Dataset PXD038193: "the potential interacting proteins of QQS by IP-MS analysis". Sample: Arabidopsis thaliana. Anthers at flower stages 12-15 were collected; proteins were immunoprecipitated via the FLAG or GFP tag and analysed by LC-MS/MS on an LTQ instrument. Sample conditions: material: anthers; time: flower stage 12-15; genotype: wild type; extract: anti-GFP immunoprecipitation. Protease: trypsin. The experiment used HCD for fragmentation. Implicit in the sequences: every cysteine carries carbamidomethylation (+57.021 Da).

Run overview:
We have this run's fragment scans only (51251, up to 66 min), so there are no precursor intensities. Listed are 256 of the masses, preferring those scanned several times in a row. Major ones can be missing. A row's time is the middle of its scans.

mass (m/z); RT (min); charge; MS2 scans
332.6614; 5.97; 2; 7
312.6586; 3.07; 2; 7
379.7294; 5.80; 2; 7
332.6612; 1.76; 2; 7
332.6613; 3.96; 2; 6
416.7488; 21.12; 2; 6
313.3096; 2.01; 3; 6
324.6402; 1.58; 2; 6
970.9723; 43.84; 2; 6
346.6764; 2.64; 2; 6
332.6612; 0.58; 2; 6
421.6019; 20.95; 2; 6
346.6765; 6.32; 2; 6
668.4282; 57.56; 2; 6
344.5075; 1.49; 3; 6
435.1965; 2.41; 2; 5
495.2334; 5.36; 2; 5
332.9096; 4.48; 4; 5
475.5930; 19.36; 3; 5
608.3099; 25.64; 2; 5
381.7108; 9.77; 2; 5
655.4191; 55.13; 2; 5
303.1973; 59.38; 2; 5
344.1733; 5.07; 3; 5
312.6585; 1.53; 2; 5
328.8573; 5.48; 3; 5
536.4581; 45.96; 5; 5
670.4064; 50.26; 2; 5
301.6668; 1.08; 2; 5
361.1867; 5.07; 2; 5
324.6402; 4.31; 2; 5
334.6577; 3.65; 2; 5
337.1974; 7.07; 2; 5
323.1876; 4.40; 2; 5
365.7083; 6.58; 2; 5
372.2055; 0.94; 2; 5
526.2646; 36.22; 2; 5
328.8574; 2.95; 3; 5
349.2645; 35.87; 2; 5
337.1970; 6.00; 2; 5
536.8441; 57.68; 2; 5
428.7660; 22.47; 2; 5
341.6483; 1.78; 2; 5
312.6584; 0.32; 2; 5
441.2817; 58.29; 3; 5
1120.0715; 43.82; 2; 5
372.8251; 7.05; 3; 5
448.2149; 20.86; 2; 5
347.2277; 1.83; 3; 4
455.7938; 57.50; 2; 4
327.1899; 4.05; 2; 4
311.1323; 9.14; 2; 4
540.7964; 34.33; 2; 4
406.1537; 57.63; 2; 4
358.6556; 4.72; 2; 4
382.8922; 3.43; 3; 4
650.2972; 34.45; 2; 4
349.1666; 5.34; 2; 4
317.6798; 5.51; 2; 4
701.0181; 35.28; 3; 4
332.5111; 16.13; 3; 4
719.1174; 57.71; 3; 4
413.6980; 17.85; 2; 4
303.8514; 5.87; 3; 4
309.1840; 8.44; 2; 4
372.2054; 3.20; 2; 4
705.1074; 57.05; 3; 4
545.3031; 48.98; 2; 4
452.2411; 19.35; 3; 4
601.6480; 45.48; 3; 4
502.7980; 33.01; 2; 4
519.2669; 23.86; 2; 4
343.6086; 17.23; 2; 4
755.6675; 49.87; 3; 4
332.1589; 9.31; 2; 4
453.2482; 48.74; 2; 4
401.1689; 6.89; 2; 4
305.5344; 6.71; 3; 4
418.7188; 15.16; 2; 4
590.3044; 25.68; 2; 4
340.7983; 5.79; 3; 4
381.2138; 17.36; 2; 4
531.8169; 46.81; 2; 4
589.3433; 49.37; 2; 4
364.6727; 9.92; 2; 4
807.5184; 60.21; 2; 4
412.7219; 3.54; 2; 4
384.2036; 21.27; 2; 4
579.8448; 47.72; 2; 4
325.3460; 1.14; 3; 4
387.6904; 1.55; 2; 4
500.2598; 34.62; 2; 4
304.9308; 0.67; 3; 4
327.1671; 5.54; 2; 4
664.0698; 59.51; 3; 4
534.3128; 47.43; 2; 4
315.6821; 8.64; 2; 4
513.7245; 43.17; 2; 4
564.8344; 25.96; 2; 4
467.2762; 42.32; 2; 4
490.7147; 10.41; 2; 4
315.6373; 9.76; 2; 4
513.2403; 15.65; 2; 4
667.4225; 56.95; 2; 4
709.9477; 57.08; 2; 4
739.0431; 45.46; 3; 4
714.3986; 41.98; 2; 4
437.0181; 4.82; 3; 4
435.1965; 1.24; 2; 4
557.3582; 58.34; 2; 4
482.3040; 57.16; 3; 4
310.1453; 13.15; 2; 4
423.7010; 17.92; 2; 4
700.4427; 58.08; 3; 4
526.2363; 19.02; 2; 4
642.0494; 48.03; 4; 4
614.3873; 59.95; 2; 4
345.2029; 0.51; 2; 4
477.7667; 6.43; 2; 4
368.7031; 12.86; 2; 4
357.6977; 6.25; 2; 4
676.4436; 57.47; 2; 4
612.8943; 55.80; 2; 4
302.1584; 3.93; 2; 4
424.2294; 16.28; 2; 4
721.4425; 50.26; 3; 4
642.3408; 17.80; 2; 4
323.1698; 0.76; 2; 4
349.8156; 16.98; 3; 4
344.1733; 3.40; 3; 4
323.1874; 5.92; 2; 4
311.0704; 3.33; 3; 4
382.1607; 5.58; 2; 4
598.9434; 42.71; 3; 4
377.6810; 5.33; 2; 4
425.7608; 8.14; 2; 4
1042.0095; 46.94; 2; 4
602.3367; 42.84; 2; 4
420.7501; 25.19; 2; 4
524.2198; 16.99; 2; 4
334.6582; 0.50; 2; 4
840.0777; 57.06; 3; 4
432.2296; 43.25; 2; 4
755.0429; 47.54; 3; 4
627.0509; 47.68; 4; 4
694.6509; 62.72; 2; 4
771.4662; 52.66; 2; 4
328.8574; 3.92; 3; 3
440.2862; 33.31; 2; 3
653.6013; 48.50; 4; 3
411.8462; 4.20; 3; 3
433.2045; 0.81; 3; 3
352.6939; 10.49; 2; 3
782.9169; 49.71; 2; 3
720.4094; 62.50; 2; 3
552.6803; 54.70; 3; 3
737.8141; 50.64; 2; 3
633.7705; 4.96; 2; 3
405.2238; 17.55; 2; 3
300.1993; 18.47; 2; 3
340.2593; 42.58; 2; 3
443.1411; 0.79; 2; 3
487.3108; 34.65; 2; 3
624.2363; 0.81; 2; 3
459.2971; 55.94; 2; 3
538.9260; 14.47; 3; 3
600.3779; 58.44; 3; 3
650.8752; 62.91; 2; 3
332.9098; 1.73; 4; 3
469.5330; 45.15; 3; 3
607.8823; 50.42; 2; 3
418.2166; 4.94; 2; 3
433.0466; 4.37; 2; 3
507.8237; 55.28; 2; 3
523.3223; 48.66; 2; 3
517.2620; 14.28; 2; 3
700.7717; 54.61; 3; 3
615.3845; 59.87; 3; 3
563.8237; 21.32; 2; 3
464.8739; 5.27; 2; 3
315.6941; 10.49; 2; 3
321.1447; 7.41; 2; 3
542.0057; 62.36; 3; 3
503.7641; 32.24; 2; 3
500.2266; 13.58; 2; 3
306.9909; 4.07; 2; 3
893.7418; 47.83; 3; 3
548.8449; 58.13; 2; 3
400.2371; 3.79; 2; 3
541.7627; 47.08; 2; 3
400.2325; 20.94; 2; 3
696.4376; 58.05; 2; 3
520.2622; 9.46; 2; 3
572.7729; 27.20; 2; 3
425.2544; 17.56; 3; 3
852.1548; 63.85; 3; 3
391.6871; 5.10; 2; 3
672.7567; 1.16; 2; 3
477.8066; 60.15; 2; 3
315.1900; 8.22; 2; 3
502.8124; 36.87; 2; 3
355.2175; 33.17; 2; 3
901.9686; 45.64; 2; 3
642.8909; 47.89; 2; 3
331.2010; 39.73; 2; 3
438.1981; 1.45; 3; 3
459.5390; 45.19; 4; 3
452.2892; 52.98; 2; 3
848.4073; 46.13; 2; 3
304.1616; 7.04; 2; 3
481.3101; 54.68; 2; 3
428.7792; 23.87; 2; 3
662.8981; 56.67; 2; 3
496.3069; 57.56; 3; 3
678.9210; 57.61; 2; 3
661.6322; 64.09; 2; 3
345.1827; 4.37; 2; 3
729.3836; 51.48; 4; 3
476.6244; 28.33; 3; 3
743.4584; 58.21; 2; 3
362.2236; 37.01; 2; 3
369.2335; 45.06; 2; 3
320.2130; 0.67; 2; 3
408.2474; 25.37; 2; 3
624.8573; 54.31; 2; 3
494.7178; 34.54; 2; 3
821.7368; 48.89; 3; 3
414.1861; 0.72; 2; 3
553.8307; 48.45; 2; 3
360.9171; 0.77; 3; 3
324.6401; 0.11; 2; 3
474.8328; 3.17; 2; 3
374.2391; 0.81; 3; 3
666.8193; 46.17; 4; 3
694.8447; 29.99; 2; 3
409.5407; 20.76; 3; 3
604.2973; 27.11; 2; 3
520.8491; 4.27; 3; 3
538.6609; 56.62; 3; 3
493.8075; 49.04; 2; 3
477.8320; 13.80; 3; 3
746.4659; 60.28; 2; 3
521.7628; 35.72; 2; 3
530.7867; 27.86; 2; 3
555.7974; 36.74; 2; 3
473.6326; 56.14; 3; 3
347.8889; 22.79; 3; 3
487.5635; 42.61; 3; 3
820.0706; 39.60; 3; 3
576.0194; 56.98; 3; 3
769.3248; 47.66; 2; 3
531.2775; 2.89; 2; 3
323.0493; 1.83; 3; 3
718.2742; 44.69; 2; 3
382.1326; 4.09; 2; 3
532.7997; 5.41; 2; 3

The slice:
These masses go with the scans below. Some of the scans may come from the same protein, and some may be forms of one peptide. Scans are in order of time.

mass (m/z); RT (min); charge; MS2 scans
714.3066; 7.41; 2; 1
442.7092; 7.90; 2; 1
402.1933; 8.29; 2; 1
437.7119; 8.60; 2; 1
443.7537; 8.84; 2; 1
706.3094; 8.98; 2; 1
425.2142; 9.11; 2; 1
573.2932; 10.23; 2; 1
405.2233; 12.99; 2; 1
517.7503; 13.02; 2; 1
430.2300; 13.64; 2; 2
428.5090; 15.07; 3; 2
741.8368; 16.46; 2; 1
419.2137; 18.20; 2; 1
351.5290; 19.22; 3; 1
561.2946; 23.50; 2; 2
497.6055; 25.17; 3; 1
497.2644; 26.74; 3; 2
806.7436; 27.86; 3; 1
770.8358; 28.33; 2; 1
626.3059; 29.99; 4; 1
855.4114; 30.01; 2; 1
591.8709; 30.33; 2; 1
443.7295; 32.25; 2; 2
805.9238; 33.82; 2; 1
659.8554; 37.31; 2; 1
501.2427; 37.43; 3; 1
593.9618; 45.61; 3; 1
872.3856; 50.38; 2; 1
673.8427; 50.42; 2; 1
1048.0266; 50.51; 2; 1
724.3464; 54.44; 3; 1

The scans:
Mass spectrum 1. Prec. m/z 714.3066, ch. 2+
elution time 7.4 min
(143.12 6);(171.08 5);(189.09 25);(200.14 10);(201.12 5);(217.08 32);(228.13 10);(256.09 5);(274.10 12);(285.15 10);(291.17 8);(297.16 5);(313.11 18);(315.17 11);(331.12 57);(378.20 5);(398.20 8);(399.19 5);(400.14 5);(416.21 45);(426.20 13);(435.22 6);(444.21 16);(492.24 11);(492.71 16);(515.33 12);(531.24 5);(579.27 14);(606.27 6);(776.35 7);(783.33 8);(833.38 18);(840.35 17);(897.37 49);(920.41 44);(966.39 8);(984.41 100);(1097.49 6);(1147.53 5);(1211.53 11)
Putative peptide: SEGGISGGGM[Oxidation]SGGSGSK (99%)
From: Tapetal oleosin GRP-17 (GRP17, Q9LY09)
Fragment assignments: y12 (984.41) | b4 (331.12) | y11 (897.37) | a5 (416.21) | y12-CH4SO (920.41) | b2 (217.08) | a2 (189.09) | b4-H2O (313.11) | y11-CH4SO (833.38) | y10 (840.35) | b5 (444.21) | y12(2+) (492.71) | y7 (579.27) | b5-H2O (426.20) | b3 (274.10) | y6 (492.24) | y15 (1211.53) | internal GGIS (315.17) | internal GGI (228.13) | y9 (783.33) | y3 (291.17) | y12-H2O (966.39) | y10-CH4SO (776.35) | y15(2+) (606.27) | y13 (1097.49) | y5 (435.22) | internal IS (201.12) | y15-CH4SO (1147.53) | y4 (378.20) | b6 (531.24) | b3-H2O (256.09)

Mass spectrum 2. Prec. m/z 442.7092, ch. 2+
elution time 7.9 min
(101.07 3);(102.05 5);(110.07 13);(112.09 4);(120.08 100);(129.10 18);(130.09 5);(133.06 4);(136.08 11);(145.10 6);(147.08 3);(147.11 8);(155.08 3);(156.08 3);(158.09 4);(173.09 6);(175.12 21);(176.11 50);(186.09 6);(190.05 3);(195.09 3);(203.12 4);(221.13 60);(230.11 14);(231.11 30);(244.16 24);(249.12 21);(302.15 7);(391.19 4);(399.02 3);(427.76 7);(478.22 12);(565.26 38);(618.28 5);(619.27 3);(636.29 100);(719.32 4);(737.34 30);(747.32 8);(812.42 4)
Putative peptide: FTASSSER (99%)
From: Large ribosomal subunit protein uL24z (RPL26A, P51414)
Fragment assignments: y6 (636.29) | imm. F (120.08) | a2 (221.13) | y5 (565.26) | y7 (737.34) | b2-H2O (231.11) | y1 (175.12) | b2 (249.12) | y4 (478.22) | b3-H2O (302.15) | internal TA (173.09) | internal TA-CO (145.10) | y6-H2O (618.28) | imm. E (102.05) | y3 (391.19) | y1-NH3 (158.09) | imm. R-NH3 (112.09) | internal TA-H2O (155.08) | y6-NH3 (619.27)

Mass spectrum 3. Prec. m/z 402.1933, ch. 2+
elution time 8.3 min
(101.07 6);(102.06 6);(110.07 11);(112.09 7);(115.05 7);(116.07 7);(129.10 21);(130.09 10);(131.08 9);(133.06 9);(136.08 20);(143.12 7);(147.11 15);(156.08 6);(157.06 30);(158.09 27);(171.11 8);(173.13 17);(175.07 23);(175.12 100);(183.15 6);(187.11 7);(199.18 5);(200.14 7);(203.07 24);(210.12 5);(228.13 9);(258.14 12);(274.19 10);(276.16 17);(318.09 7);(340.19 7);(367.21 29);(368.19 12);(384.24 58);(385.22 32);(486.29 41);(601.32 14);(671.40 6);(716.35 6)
Putative peptide: SDDPLEK (99%)
From: ABC transporter G family member 11 (ABCG11, Q8RXN0)
Fragment assignments: y4 (486.29) | b2 (203.07) | a2 (175.07) | y1-H2O (129.10) | y2 (276.16) | y1 (147.11) | y5 (601.32) | y2-H2O (258.14) | y1-NH3 (130.09) | b3 (318.09) | internal PLE (340.19) | y6 (716.35) | imm. E (102.06)

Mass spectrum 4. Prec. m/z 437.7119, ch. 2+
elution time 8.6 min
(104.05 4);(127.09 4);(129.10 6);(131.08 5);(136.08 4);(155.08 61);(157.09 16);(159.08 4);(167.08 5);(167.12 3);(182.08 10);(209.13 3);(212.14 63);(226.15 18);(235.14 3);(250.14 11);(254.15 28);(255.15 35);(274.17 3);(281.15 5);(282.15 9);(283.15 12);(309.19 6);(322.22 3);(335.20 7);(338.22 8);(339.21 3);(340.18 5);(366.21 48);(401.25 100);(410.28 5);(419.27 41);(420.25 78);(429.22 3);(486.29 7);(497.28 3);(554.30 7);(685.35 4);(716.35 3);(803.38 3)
Putative peptide: ASDDPLEK (50%)
From: ABC transporter G family member 11 (ABCG11, Q8RXN0), if the peptide is right
Fragment assignments: y4 (486.29) | y1-H2O (129.10) | a2 (131.08) | b2 (159.08) | y6 (716.35) | y7 (803.38)

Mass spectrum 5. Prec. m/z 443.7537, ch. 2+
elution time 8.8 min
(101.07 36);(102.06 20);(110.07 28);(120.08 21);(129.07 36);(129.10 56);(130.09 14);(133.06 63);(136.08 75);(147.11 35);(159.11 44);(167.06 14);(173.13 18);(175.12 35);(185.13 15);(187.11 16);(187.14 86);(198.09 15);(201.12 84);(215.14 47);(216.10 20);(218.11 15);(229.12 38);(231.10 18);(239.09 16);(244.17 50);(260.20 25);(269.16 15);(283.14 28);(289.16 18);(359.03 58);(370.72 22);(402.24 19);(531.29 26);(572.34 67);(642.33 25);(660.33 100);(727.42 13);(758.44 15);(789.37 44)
Putative peptide: GASVTVQPK (99%)
From: Subtilisin-like protease SBT1.3 (SBT1.3, Q9FLI4)
Fragment assignments: y5 (572.34) | y1-H2O (129.10) | y2 (244.17) | a2 (101.07) | b2 (129.07) | y1 (147.11) | y7-H2O(2+) (370.72) | b3 (216.10) | y7 (758.44) | b3-H2O (198.09) | y1-NH3 (130.09)

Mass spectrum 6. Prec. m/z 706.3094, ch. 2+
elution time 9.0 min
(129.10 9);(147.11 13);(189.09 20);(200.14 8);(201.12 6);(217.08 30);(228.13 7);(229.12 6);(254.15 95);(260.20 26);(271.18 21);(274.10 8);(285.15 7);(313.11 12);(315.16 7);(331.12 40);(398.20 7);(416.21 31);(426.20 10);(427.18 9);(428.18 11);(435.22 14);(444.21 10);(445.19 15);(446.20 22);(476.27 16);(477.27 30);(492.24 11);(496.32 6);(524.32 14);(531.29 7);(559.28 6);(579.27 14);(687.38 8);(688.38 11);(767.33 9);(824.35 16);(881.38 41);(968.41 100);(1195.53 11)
Relative to scan 1, this peptide measures about 15.99 Da lighter. Shared peaks include scan 1's b2, b3, b4, b5, y5, y6 and y7. Moved by the same mass: scan 1's y9 to 767.33, y10 to 824.35, y11 to 881.38, y12 to 968.41, y15 to 1195.53.
Putative peptide: SEGGISGGGMSGGSGSK (99%)
From: Tapetal oleosin GRP-17 (GRP17, Q9LY09)
Fragment assignments: y12 (968.41) | y11 (881.38) | b4 (331.12) | a5 (416.21) | b2 (217.08) | a2 (189.09) | y10 (824.35) | y7 (579.27) | y5 (435.22) | y1 (147.11) | b4-H2O (313.11) | y6 (492.24) | y15 (1195.53) | b5 (444.21) | b5-H2O (426.20) | y1-H2O (129.10) | y9 (767.33) | b3 (274.10) | internal GGIS (315.16) | internal GGI (228.13) | internal IS (201.12)

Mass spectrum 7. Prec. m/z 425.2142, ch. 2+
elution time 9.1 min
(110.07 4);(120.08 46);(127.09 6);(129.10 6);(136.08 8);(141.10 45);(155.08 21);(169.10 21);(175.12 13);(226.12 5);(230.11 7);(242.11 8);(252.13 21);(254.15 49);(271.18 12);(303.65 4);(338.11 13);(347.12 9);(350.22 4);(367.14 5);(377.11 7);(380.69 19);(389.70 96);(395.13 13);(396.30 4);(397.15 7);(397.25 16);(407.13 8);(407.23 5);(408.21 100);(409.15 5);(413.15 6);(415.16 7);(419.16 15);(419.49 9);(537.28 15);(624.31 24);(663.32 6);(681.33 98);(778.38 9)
Putative peptide: APGSFTNR (99%)
From: Small ribosomal subunit protein eS1y (RPS3AB, Q42262)
Fragment assignments: y6 (681.33) | y7(2+) (389.70) | imm. F (120.08) | a2 (141.10) | y5 (624.31) | b2 (169.10) | internal PG (155.08) | y7-H2O(2+) (380.69) | y4 (537.28) | y1 (175.12) | y7 (778.38) | internal PGS (242.11) | internal PG-CO (127.09) | y6-H2O (663.32) | b3 (226.12) | y5-H2O(2+) (303.65)

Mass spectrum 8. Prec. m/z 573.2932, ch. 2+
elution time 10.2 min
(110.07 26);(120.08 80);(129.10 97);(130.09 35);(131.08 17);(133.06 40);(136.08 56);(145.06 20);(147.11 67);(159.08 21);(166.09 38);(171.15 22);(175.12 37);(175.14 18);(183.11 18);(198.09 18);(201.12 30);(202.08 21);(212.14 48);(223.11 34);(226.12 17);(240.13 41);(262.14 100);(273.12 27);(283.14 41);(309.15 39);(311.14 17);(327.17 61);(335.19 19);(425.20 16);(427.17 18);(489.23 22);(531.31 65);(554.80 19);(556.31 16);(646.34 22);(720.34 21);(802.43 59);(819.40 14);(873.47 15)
Putative peptide: ASGGAGVDPVTSK (99%)
From: GDSL esterase/lipase EXL4 (EXL4, Q0WUV7) (or a close relative)
Fragment assignments: y1-H2O (129.10) | y1 (147.11) | y5 (531.31) | y8 (802.43) | y1-NH3 (130.09) | b4 (273.12) | y6 (646.34) | b2 (159.08) | internal SGG (202.08) | y3 (335.19) | b3-H2O (198.09) | a2 (131.08) | y9 (873.47)

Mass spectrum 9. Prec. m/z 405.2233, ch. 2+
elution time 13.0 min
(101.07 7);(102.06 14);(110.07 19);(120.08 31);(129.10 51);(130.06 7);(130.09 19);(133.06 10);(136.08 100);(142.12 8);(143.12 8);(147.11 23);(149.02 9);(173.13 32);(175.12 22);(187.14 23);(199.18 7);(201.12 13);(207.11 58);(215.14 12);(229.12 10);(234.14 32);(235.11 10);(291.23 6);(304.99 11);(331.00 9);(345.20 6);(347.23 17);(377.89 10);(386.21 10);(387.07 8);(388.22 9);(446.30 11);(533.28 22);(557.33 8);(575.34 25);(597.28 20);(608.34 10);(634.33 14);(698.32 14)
Putative peptide: AYEVISK (95%)
From: GDSL esterase/lipase EXL6 (EXL6, Q93X94)
Fragment assignments: imm. Y (136.08) | a2 (207.11) | y1-H2O (129.10) | internal IS-CO (173.13) | y2 (234.14) | y5 (575.34) | y1 (147.11) | y1-NH3 (130.09) | y3 (347.23) | imm. E (102.06) | internal IS (201.12) | y4-NH3(2+) (215.14) | y4 (446.30) | internal EV (229.12) | b2 (235.11) | y5-H2O (557.33)

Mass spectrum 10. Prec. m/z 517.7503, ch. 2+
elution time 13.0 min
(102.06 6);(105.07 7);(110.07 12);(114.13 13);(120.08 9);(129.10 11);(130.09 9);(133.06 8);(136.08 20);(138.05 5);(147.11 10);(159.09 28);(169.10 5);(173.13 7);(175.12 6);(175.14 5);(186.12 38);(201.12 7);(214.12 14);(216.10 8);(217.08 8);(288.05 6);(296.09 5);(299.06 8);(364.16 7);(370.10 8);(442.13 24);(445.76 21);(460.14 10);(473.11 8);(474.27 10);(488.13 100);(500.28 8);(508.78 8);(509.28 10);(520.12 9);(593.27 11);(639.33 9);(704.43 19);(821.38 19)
Putative peptide: NVDLGTACGK (70%)
From: Large ribosomal subunit protein eL30y (RPL30B, Q8VZ19) (or a close relative), if the peptide is right
Fragment assignments: a2 (186.12) | y8 (821.38) | b2 (214.12) | y1-H2O (129.10) | y6 (593.27) | y1 (147.11) | y1-NH3 (130.09) | y3 (364.16)

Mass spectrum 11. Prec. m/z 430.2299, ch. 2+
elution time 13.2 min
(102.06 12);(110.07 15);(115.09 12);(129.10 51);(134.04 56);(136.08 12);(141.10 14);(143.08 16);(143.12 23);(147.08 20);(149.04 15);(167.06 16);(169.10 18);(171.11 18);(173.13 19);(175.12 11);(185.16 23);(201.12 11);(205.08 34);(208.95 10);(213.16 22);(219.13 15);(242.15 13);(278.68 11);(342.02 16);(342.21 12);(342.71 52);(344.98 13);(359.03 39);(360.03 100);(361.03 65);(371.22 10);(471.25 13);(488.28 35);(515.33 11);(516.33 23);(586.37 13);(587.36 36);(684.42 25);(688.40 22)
Putative peptide: unknown

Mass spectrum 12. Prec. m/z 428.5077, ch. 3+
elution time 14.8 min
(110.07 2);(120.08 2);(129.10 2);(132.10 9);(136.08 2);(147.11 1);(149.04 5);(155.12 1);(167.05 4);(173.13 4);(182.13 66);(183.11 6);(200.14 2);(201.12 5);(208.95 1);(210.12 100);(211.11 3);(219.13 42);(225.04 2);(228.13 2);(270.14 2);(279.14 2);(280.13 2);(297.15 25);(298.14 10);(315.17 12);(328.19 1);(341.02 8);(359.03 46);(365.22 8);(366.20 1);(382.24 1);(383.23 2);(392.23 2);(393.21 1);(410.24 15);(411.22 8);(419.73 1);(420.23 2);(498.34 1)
Putative peptide: unassigned

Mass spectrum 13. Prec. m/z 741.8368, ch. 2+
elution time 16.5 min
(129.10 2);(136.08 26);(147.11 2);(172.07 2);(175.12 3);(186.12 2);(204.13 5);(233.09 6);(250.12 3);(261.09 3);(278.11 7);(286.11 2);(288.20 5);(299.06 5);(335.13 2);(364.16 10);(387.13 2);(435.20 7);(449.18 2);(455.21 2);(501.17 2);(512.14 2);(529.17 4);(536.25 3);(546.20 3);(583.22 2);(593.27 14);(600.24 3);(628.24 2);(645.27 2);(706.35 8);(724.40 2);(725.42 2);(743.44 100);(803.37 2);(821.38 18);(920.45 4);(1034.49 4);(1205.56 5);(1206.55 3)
Putative peptide: YNGNNVDLGTACGK (99%)
From: Large ribosomal subunit protein eL30y (RPL30B, Q8VZ19) (or a close relative)
Fragment assignments: imm. Y (136.08) | y8 (821.38) | y6 (593.27) | y3 (364.16) | y7 (706.35) | b2 (278.11) | y4 (435.20) | y2 (204.13) | y12 (1205.56) | y9 (920.45) | y10 (1034.49) | b2-NH3 (261.09) | b5-NH3 (546.20) | a2 (250.12) | y5 (536.25) | b3 (335.13) | y1-H2O (129.10) | internal NGN (286.11) | b6-NH3 (645.27) | internal NG (172.07) | y8-H2O (803.37) | y2-H2O (186.12) | y1 (147.11) | b4 (449.18)

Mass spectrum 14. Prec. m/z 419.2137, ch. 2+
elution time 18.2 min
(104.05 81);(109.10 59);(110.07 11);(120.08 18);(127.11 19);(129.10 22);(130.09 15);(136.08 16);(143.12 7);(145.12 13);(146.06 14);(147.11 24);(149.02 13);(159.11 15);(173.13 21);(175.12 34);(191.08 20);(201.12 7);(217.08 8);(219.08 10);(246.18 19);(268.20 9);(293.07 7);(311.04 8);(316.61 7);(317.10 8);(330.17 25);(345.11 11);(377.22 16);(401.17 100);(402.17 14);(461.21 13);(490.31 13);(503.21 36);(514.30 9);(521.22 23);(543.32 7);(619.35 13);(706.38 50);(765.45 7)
Putative peptide: MSEIMVK (99%)
From: Small ribosomal subunit protein eS1y (RPS3AB, Q42262)
Fragment assignments: imm. M (104.05) | y6 (706.38) | internal SEI (330.17) | y1 (147.11) | y1-H2O (129.10) | a2 (191.08) | y2 (246.18) | y3 (377.22) | y1-NH3 (130.09) | y4 (490.31) | y5 (619.35) | b4 (461.21) | b2 (219.08)

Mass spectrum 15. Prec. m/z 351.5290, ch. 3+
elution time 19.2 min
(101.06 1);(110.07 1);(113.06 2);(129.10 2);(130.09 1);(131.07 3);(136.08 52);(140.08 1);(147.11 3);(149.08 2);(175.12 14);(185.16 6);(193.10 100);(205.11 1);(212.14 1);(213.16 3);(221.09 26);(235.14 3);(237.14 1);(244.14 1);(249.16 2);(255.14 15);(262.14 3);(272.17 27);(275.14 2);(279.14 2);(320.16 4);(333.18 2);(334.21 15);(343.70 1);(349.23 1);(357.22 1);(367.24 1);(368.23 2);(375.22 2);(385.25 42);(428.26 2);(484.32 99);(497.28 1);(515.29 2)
Putative peptide: SRLASYLDK (95%)
From: Keratin, type I cytoskeletal 9 (KRT9, P35527, Homo sapiens) (or a close relative), a common contaminant
Fragment assignments: imm. Y (136.08) | y1 (147.11) | y2 (262.14) | b5 (515.29) | y3 (375.22) | y1-H2O (129.10) | b4 (428.26) | b3 (357.22) | b2 (244.14) | b5-H2O (497.28) | y1-NH3 (130.09)

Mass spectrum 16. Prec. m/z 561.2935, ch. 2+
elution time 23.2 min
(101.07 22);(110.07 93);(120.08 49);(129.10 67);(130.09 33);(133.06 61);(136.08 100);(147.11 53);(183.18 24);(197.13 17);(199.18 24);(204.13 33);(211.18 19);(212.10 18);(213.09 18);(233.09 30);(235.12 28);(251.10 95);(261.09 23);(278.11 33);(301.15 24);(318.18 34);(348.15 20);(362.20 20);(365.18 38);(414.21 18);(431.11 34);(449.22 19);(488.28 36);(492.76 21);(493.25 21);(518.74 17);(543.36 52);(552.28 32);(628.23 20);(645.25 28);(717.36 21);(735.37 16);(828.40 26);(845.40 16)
Putative peptide: HPDWSPAAIK (40%)
From: Subtilisin-like protease SBT1.3 (SBT1.3, Q9FLI4) (or a close relative), if the peptide is right
Fragment assignments: imm. H (110.07) | y1-H2O (129.10) | y1 (147.11) | y1-NH3 (130.09) | precursor-H2O(2+) (552.28) | b2 (235.12) | y9(2+) (492.76)

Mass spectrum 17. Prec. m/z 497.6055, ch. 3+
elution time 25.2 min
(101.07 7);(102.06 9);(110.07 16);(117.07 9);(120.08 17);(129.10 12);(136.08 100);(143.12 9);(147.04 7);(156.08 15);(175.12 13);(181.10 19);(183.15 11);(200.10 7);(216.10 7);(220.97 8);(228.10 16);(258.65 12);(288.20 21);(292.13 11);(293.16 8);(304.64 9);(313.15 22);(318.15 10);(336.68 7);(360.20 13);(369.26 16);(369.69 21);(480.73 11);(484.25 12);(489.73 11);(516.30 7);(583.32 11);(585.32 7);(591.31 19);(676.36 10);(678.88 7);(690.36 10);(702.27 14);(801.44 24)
Putative peptide: RVIM[Oxidation]SSPLSTDLR (85%)
From: Large ribosomal subunit protein uL24z (RPL26A, P51414)
Fragment assignments: y7 (801.44) | y2 (288.20) | y5 (591.31) | b2-NH3(2+) (120.08) | b3 (369.26) | y1 (175.12) | b4(2+) (258.65) | b6 (690.36) | b5-H2O(2+) (293.16) | b5-H2O (585.32) | b6-H2O(2+) (336.68) | b4 (516.30)

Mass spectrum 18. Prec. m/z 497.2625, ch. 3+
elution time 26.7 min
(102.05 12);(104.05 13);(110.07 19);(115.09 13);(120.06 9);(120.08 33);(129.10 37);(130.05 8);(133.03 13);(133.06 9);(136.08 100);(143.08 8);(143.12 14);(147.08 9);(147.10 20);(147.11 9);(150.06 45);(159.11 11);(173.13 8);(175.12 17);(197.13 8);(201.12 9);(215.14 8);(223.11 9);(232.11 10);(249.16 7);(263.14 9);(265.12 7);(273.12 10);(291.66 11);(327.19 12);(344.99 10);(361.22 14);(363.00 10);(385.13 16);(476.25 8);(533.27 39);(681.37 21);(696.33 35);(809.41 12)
Putative peptide: CVKPPVIYGDVSR (90%)
From: 5-methyltetrahydropteroyltriglutamate--homocysteine methyltransferase 1 (MS1, O50008) (or a close relative)
Fragment assignments: imm. Y (136.08) | y5 (533.27) | y6 (696.33) | b6 (681.37) | y1 (175.12) | y3 (361.22) | y7 (809.41) | b5(2+) (291.66) | a2 (232.11) | y4 (476.25)

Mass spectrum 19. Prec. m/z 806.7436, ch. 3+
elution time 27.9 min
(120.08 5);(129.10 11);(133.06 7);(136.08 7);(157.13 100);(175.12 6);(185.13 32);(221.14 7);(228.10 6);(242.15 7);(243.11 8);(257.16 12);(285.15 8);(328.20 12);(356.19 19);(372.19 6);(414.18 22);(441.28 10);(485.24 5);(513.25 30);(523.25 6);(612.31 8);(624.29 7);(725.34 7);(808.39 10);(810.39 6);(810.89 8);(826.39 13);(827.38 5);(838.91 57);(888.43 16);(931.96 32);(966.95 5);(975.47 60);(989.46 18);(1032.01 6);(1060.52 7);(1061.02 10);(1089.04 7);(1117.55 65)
Putative peptide: AIGGGLSSVGGGSSTIKYTTTSSSSR (99%)
From: Keratin, type II cytoskeletal 6A (KRT6A, P02538, Homo sapiens) (or a close relative), a common contaminant
Fragment assignments: a2 (157.13) | y10 (1117.55) | y20(2+) (975.47) | y17(2+) (838.91) | y19(2+) (931.96) | b2 (185.13) | b5 (356.19) | y9 (989.46) | y18(2+) (888.43) | y8 (826.39) | a5 (328.20) | y22(2+) iso1 (1061.02) | y8-H2O (808.39) | y16(2+) iso1 (810.89) | internal IGGG (285.15) | y7 (725.34) | y6 (624.29) | imm. Y (136.08) | y23(2+) (1089.04) | y22(2+) (1060.52) | b3 (242.15) | y21(2+) (1032.01) | y5 (523.25) | y1 (175.12) | y16(2+) (810.39) | y20-NH3(2+) (966.95)

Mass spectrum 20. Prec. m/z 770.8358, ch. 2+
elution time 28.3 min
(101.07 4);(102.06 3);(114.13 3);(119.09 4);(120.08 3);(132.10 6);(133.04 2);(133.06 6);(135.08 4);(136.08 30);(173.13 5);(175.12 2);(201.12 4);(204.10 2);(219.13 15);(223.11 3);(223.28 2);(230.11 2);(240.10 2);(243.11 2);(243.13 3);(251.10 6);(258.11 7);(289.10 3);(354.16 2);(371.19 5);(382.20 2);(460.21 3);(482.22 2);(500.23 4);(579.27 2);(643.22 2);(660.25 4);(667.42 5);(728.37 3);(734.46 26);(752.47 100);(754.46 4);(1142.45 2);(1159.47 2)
Putative peptide: QEIECQNQEYSL (99%)
From: Keratin, type I cytoskeletal 9 (KRT9, P35527, Homo sapiens) (or a close relative), a common contaminant
Fragment assignments: imm. Y (136.08) | y2 (219.13) | b2 (258.11) | y1 (132.10) | b3 (371.19) | y2-H2O (201.12) | a1 (101.07) | b4 (500.23) | imm. E (102.06) | b2-H2O (240.10) | imm. C(cam) (133.04) | b9-NH3 (1142.45) | a2 (230.11) | b4-H2O (482.22) | y3 (382.20) | b9 (1159.47) | b3-NH3 (354.16)

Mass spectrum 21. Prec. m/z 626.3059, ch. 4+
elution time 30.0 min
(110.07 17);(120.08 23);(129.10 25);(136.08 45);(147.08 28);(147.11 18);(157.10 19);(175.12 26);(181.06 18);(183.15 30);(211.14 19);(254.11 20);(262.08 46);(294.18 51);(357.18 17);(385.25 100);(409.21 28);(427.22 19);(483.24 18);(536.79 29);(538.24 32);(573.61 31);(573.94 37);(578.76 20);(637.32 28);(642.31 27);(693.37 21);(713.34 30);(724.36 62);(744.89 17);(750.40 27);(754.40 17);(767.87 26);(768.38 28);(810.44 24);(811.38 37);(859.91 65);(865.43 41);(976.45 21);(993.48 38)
Putative peptide: PLTDASGAAPSSPYDHGAGHIDPLR (90%)
From: Subtilisin-like protease SBT1.3 (SBT1.3, Q9FLI4)
Fragment assignments: y3 (385.25) | y16(2+) (859.91) | y13(2+) (724.36) | b3-H2O (294.18) | imm. Y (136.08) | y16(3+) iso1 (573.94) | y15(2+) (811.38) | y16(3+) (573.61) | a2 (183.15) | b8 (713.34) | y10(2+) (536.79) | b4-H2O (409.21) | y14(2+) iso1 (768.38) | b7 (642.31) | y1 (175.12) | y14(2+) (767.87) | b4 (427.22) | b2 (211.14) | y13(3+) (483.24) | imm. H (110.07)

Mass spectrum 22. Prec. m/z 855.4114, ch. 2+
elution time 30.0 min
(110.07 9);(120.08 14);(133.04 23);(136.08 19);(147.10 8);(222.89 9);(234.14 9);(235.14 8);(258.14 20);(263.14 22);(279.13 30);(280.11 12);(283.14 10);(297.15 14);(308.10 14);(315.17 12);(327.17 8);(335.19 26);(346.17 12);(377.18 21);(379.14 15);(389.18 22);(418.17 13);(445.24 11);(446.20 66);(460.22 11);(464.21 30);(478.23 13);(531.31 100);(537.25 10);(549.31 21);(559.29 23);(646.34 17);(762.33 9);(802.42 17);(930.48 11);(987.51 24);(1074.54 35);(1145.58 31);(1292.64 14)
Compared with scan 8, the neutral mass is about 564.24 Da heavier. Recurring here: that scan's y3, y5, y6 and y8.
Putative peptide: TGVCFASGGAGVDPVTSK (99%)
From: GDSL esterase/lipase EXL4 (EXL4, Q0WUV7)
Fragment assignments: y5 (531.31) | y12 (1074.54) | y13 (1145.58) | y3 (335.19) | y11 (987.51) | imm. C(cam) (133.04) | b3 (258.14) | y8 (802.42) | y6 (646.34) | internal CFA (379.14) | y14 (1292.64) | imm. F (120.08) | internal CF (308.10) | b4 (418.17) | internal CF-CO (280.11) | y10 (930.48) | y2 (234.14) | b8-H2O (762.33)

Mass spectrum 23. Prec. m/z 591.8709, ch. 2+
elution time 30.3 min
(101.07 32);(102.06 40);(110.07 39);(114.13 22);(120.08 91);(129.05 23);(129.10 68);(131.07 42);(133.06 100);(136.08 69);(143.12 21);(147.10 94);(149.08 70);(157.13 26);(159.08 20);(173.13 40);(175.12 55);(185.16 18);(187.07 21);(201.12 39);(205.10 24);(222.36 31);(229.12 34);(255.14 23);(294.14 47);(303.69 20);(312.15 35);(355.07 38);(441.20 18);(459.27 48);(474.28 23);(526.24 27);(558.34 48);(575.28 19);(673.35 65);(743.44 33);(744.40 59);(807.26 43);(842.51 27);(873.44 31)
Putative peptide: unidentified

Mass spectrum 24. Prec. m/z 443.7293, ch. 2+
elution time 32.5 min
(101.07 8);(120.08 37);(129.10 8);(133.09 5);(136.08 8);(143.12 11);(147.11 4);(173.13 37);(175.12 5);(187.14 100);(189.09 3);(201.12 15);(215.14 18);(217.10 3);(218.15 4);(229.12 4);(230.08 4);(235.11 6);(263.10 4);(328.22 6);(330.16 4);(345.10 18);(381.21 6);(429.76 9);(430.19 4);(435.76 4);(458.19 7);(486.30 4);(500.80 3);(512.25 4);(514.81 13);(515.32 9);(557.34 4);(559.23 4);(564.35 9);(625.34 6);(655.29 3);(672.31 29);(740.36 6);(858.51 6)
Putative peptide: TIDNDIPV (90%)
From: ATP-dependent 6-phosphofructokinase 7 (PFK7, Q9C5J7) (or a close relative)
Fragment assignments: a2 (187.14) | b6 (672.31) | b2 (215.14) | internal DND (345.10) | internal IDND (458.19) | y3 (328.22) | b3 (330.16) | b5 (559.23) | b6-NH3 (655.29)

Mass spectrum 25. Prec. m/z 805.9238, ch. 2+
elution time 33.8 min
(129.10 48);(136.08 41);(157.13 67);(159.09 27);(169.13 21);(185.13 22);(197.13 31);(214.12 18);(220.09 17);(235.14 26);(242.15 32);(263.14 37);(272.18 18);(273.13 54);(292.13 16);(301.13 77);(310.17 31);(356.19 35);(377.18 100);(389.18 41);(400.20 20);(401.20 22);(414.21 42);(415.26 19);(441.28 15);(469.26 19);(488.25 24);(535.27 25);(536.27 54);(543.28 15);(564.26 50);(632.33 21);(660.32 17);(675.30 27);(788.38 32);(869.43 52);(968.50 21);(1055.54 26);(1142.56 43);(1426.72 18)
Relative to scan 19, this peptide measures about 807.38 Da lighter. Recurring here: scan 19's b2, b3 and b5. Moved by the same mass: scan 19's y10 to 310.17 (y2 here).
Putative peptide: AIGGGLSSVGGGSSTIKY (90%)
From: Keratin, type II cytoskeletal 6A (KRT6A, P02538, Homo sapiens) (or a close relative), a common contaminant
Fragment assignments: a2 (157.13) | y9 (869.43) | y12 (1142.56) | imm. Y (136.08) | b5 (356.19) | b3 (242.15) | y2 (310.17) | y11 (1055.54) | b2 (185.13) | y10 (968.50) | internal VGG (214.12) | y16 (1426.72)

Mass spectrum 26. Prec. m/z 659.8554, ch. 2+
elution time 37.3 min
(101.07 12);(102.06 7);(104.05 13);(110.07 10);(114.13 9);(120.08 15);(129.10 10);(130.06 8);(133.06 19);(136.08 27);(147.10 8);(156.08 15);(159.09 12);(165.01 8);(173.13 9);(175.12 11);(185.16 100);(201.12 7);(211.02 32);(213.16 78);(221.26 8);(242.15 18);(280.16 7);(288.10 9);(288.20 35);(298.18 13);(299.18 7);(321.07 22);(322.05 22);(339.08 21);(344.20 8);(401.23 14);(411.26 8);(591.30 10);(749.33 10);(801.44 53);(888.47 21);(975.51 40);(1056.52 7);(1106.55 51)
Against scan 17, the neutral mass is about 172.10 Da lighter. The peaks in common include scan 17's y1, y2, y5 and y7. Moved by the same mass: scan 17's b4 to 344.20 (b3 here).
Putative peptide: VIMSSPLSTDLR (99%)
From: Large ribosomal subunit protein uL24z (RPL26A, P51414)
Fragment assignments: a2 (185.16) | b2 (213.16) | y7 (801.44) | y10 (1106.55) | y9 (975.51) | y2 (288.20) | y8 (888.47) | y7(2+) (401.23) | internal SPL (298.18) | imm. M (104.05) | y1 (175.12) | y5 (591.30) | internal LS-CO (173.13) | b3 (344.20) | internal SPL-H2O (280.16) | internal LS (201.12)

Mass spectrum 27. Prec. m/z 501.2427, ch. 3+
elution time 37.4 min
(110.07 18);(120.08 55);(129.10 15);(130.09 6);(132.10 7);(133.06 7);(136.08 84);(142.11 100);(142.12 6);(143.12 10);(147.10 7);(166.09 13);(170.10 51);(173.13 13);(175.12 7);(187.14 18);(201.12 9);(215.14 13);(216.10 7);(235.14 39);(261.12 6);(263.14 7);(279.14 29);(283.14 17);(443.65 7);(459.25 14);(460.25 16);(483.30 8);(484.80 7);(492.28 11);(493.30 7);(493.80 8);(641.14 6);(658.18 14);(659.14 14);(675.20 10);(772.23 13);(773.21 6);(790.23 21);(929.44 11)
Putative peptide: YVFYDFAHPSQK (45%)
From: GDSL esterase/lipase EXL6 (EXL6, Q93X94), if the peptide is right
Fragment assignments: imm. Y (136.08) | imm. F (120.08) | a2 (235.14) | imm. H (110.07) | y1-H2O (129.10) | y4 (459.25) | y8 (929.44) | b2 (263.14) | y1-NH3 (130.09)

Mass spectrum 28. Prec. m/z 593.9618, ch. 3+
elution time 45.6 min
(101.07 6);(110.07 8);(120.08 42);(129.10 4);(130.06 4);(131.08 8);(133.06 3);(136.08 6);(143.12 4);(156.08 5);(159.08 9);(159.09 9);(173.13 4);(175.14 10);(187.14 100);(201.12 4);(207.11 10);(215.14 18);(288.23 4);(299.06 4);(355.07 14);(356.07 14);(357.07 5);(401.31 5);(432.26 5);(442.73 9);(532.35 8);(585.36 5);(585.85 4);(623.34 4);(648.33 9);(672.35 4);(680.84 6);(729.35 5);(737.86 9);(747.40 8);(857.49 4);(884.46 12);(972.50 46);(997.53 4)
Putative peptide: ASFNDTFIHVTDLSGR (99%)
From: Small ribosomal subunit protein uS11z (RPS14A, Q9SIH0) (or a close relative)
Fragment assignments: imm. F (120.08) | y8 (884.46) | y6 (648.33) | y13(2+) (737.86) | y8(2+) (442.73) | b2 (159.08) | a2 (131.08) | imm. H (110.07) | y7 (747.40) | y12(2+) (680.84) | y13-NH3(2+) (729.35) | y4 (432.26) | y11(2+) (623.34) | y9 (997.53)

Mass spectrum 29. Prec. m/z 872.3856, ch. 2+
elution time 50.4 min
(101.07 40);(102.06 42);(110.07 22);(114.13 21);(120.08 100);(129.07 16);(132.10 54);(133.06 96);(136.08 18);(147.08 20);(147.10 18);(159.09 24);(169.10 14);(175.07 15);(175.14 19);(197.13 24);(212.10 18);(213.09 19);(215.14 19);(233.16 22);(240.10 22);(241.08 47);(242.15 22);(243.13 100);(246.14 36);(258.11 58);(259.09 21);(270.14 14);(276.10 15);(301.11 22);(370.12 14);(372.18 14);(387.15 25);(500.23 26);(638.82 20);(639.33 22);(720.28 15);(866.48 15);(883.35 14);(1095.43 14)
Putative peptide: SDLEM[Oxidation]QYETLQEEL (60%)
From: Keratin, type I cytoskeletal 9 (KRT9, P35527, Homo sapiens) (or a close relative), a common contaminant, if the peptide is right
Fragment assignments: y2-H2O (243.13) | y1 (132.10) | imm. E (102.06) | imm. Q (101.07) | y4-H2O (500.23) | internal QEE (387.15) | imm. Y (136.08) | b6 (720.28) | a2 (175.07) | b9-H2O (1095.43) | b7 (883.35) | y3-H2O (372.18)

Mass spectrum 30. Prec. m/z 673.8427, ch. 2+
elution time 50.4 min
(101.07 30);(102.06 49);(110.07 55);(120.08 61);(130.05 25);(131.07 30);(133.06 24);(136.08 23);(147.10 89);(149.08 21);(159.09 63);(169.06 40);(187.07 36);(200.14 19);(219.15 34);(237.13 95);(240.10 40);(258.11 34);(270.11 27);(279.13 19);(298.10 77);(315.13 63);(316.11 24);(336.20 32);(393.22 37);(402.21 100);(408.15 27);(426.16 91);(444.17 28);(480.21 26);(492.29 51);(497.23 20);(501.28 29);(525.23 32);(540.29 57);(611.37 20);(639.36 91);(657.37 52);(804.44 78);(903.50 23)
Putative peptide: EGEQVFGVVHVF (99%)
From: Small ribosomal subunit protein uS11x (RPS14C, P42036)
Fragment assignments: y3 (402.21) | internal VH (237.13) | b4-H2O (426.16) | y7 (804.44) | b3-H2O (298.10) | internal GEQ (315.13) | imm. F (120.08) | imm. H (110.07) | y6 (657.37) | a1 (102.06) | internal EQ-H2O (240.10) | b2-H2O (169.06) | internal GVVH (393.22) | b2 (187.07) | internal EQ (258.11) | internal VVH (336.20) | b5-H2O (525.23) | imm. Q (101.07) | y4 (501.28) | b4 (444.17) | b3 (316.11) | y8 (903.50)

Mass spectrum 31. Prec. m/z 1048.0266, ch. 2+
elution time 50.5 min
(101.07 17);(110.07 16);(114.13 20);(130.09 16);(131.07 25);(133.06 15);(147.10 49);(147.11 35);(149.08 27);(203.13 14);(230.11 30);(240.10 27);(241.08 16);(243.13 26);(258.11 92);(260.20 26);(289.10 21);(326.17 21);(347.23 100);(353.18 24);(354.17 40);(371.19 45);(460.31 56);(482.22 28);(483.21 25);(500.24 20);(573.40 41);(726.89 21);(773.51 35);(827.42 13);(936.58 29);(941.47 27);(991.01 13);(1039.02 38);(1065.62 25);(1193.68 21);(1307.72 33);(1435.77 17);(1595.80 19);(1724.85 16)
Against scan 20, the neutral mass is about 554.38 Da heavier. Recurring here: that scan's b2, b3 and b4. Shifted by that mass: that scan's y2 to 773.51 (y7 here), y3 to 936.58 (y8 here).
Putative peptide: QEIECQNQEYSLLLSIK (99%)
From: Keratin, type I cytoskeletal 9 (KRT9, P35527, Homo sapiens) (or a close relative), a common contaminant
Fragment assignments: y3 (347.23) | b2 (258.11) | y4 (460.31) | b3 (371.19) | y5 (573.40) | b3-NH3 (354.17) | precursor-H2O(2+) (1039.02) | y7 (773.51) | y1 (147.11) | y11 (1307.72) | a2 (230.11) | y8 (936.58) | b4-H2O (482.22) | b2-H2O (240.10) | y2 (260.20) | internal EI (243.13) | b4-NH3 (483.21) | y9 (1065.62) | b3-H2O (353.18) | internal CQ (289.10) | y10 (1193.68) | b4 (500.24) | y13 (1595.80) | a1 (101.07) | y12 (1435.77) | b2-NH3 (241.08) | y14 (1724.85) | y1-NH3 (130.09)

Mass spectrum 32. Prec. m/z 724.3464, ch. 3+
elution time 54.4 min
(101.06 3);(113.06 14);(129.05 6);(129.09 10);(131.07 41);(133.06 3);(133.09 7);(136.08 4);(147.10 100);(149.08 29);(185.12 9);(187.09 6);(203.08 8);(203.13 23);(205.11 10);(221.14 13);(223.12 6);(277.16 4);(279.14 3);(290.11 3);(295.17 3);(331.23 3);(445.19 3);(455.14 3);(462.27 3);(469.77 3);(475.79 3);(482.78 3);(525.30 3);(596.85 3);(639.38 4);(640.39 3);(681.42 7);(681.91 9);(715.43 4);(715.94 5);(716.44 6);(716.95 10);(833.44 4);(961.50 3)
Putative peptide: SDLEMQYETLQEELMALK (90%)
From: Keratin, type I cytoskeletal 9 (KRT9, P35527, Homo sapiens) (or a close relative), a common contaminant
Fragment assignments: y7 (833.44) | imm. Y (136.08) | y4 (462.27) | y8 (961.50) | y3 (331.23) | b4 (445.19)

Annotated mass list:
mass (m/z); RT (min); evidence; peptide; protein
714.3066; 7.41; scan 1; SEGGISGGGM[Oxidation]SGGSGSK; GRP17
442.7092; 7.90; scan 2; FTASSSER; RPL26A
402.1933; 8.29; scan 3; SDDPLEK; ABCG11
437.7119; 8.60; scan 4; ASDDPLEK (uncertain); ABCG11, if the peptide is right
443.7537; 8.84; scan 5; GASVTVQPK; SBT1.3
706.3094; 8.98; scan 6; SEGGISGGGMSGGSGSK; GRP17
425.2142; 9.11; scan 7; APGSFTNR; RPS3AB
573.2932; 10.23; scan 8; ASGGAGVDPVTSK; EXL4 (or a close relative)
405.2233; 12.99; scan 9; AYEVISK; EXL6
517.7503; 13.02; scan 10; NVDLGTACGK (uncertain); RPL30B (or a close relative), if the peptide is right
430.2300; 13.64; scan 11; unlabelled; -
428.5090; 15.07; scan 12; unlabelled; -
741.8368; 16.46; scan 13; YNGNNVDLGTACGK; RPL30B (or a close relative)
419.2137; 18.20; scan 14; MSEIMVK; RPS3AB
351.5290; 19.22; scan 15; SRLASYLDK; KRT9 of Homo sapiens (or a close relative), a contaminant
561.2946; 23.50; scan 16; HPDWSPAAIK (only a guess); SBT1.3 (or a close relative), if the peptide is right
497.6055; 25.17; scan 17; RVIM[Oxidation]SSPLSTDLR; RPL26A
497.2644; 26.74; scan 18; CVKPPVIYGDVSR; MS1 (or a close relative)
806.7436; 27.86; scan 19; AIGGGLSSVGGGSSTIKYTTTSSSSR; KRT6A of Homo sapiens (or a close relative), a contaminant
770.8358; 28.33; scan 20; QEIECQNQEYSL; KRT9 of Homo sapiens (or a close relative), a contaminant
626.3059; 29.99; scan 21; PLTDASGAAPSSPYDHGAGHIDPLR; SBT1.3
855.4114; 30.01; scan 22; TGVCFASGGAGVDPVTSK; EXL4
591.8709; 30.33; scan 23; unlabelled; -
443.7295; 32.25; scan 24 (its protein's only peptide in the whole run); TIDNDIPV; PFK7 (or a close relative) (rests on one peptide)
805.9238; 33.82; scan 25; AIGGGLSSVGGGSSTIKY; KRT6A of Homo sapiens (or a close relative), a contaminant
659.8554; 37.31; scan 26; VIMSSPLSTDLR; RPL26A
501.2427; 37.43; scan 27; YVFYDFAHPSQK (only a guess); EXL6, if the peptide is right
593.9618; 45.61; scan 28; ASFNDTFIHVTDLSGR; RPS14A (or a close relative)
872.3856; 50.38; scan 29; SDLEM[Oxidation]QYETLQEEL (uncertain); KRT9 of Homo sapiens (or a close relative), a contaminant, if the peptide is right
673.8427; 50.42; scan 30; EGEQVFGVVHVF; RPS14C
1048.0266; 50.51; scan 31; QEIECQNQEYSLLLSIK; KRT9 of Homo sapiens (or a close relative), a contaminant
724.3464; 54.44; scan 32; SDLEMQYETLQEELMALK; KRT9 of Homo sapiens (or a close relative), a contaminant

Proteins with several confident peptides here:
- Scans 2, 17 and 26: 3 peptides of Large ribosomal subunit protein uL24z (RPL26A, P51414). These scans cover residues 19-39 of its 146 residues.
- Scans 5 and 21: 2 peptides of Subtilisin-like protease SBT1.3 (SBT1.3, Q9FLI4). These scans cover residues 602-626 and 720-728 of its 780 residues. Scan 16 may belong here too.
- Scans 7 and 14: 2 peptides of Small ribosomal subunit protein eS1y (RPS3AB, Q42262). These scans cover residues 34-41 and 168-174 of its 262 residues.
- Scans 8 and 22: 2 peptides of GDSL esterase/lipase EXL4 (EXL4, Q0WUV7). These scans cover residues 104-121 of its 343 residues. 1 of the peptides could also come from a close relative.
- Scans 15, 20, 31 and 32: 4 peptides of Keratin, type I cytoskeletal 9 (KRT9, P35527, Homo sapiens), a common contaminant. These scans cover residues 162-170, 272-289 and 428-444 of its 623 residues. Scan 29 may belong here too.
- Scans 19 and 25: 2 peptides of Keratin, type II cytoskeletal 6A (KRT6A, P02538, Homo sapiens), a common contaminant. These scans cover residues 534-559 of its 564 residues.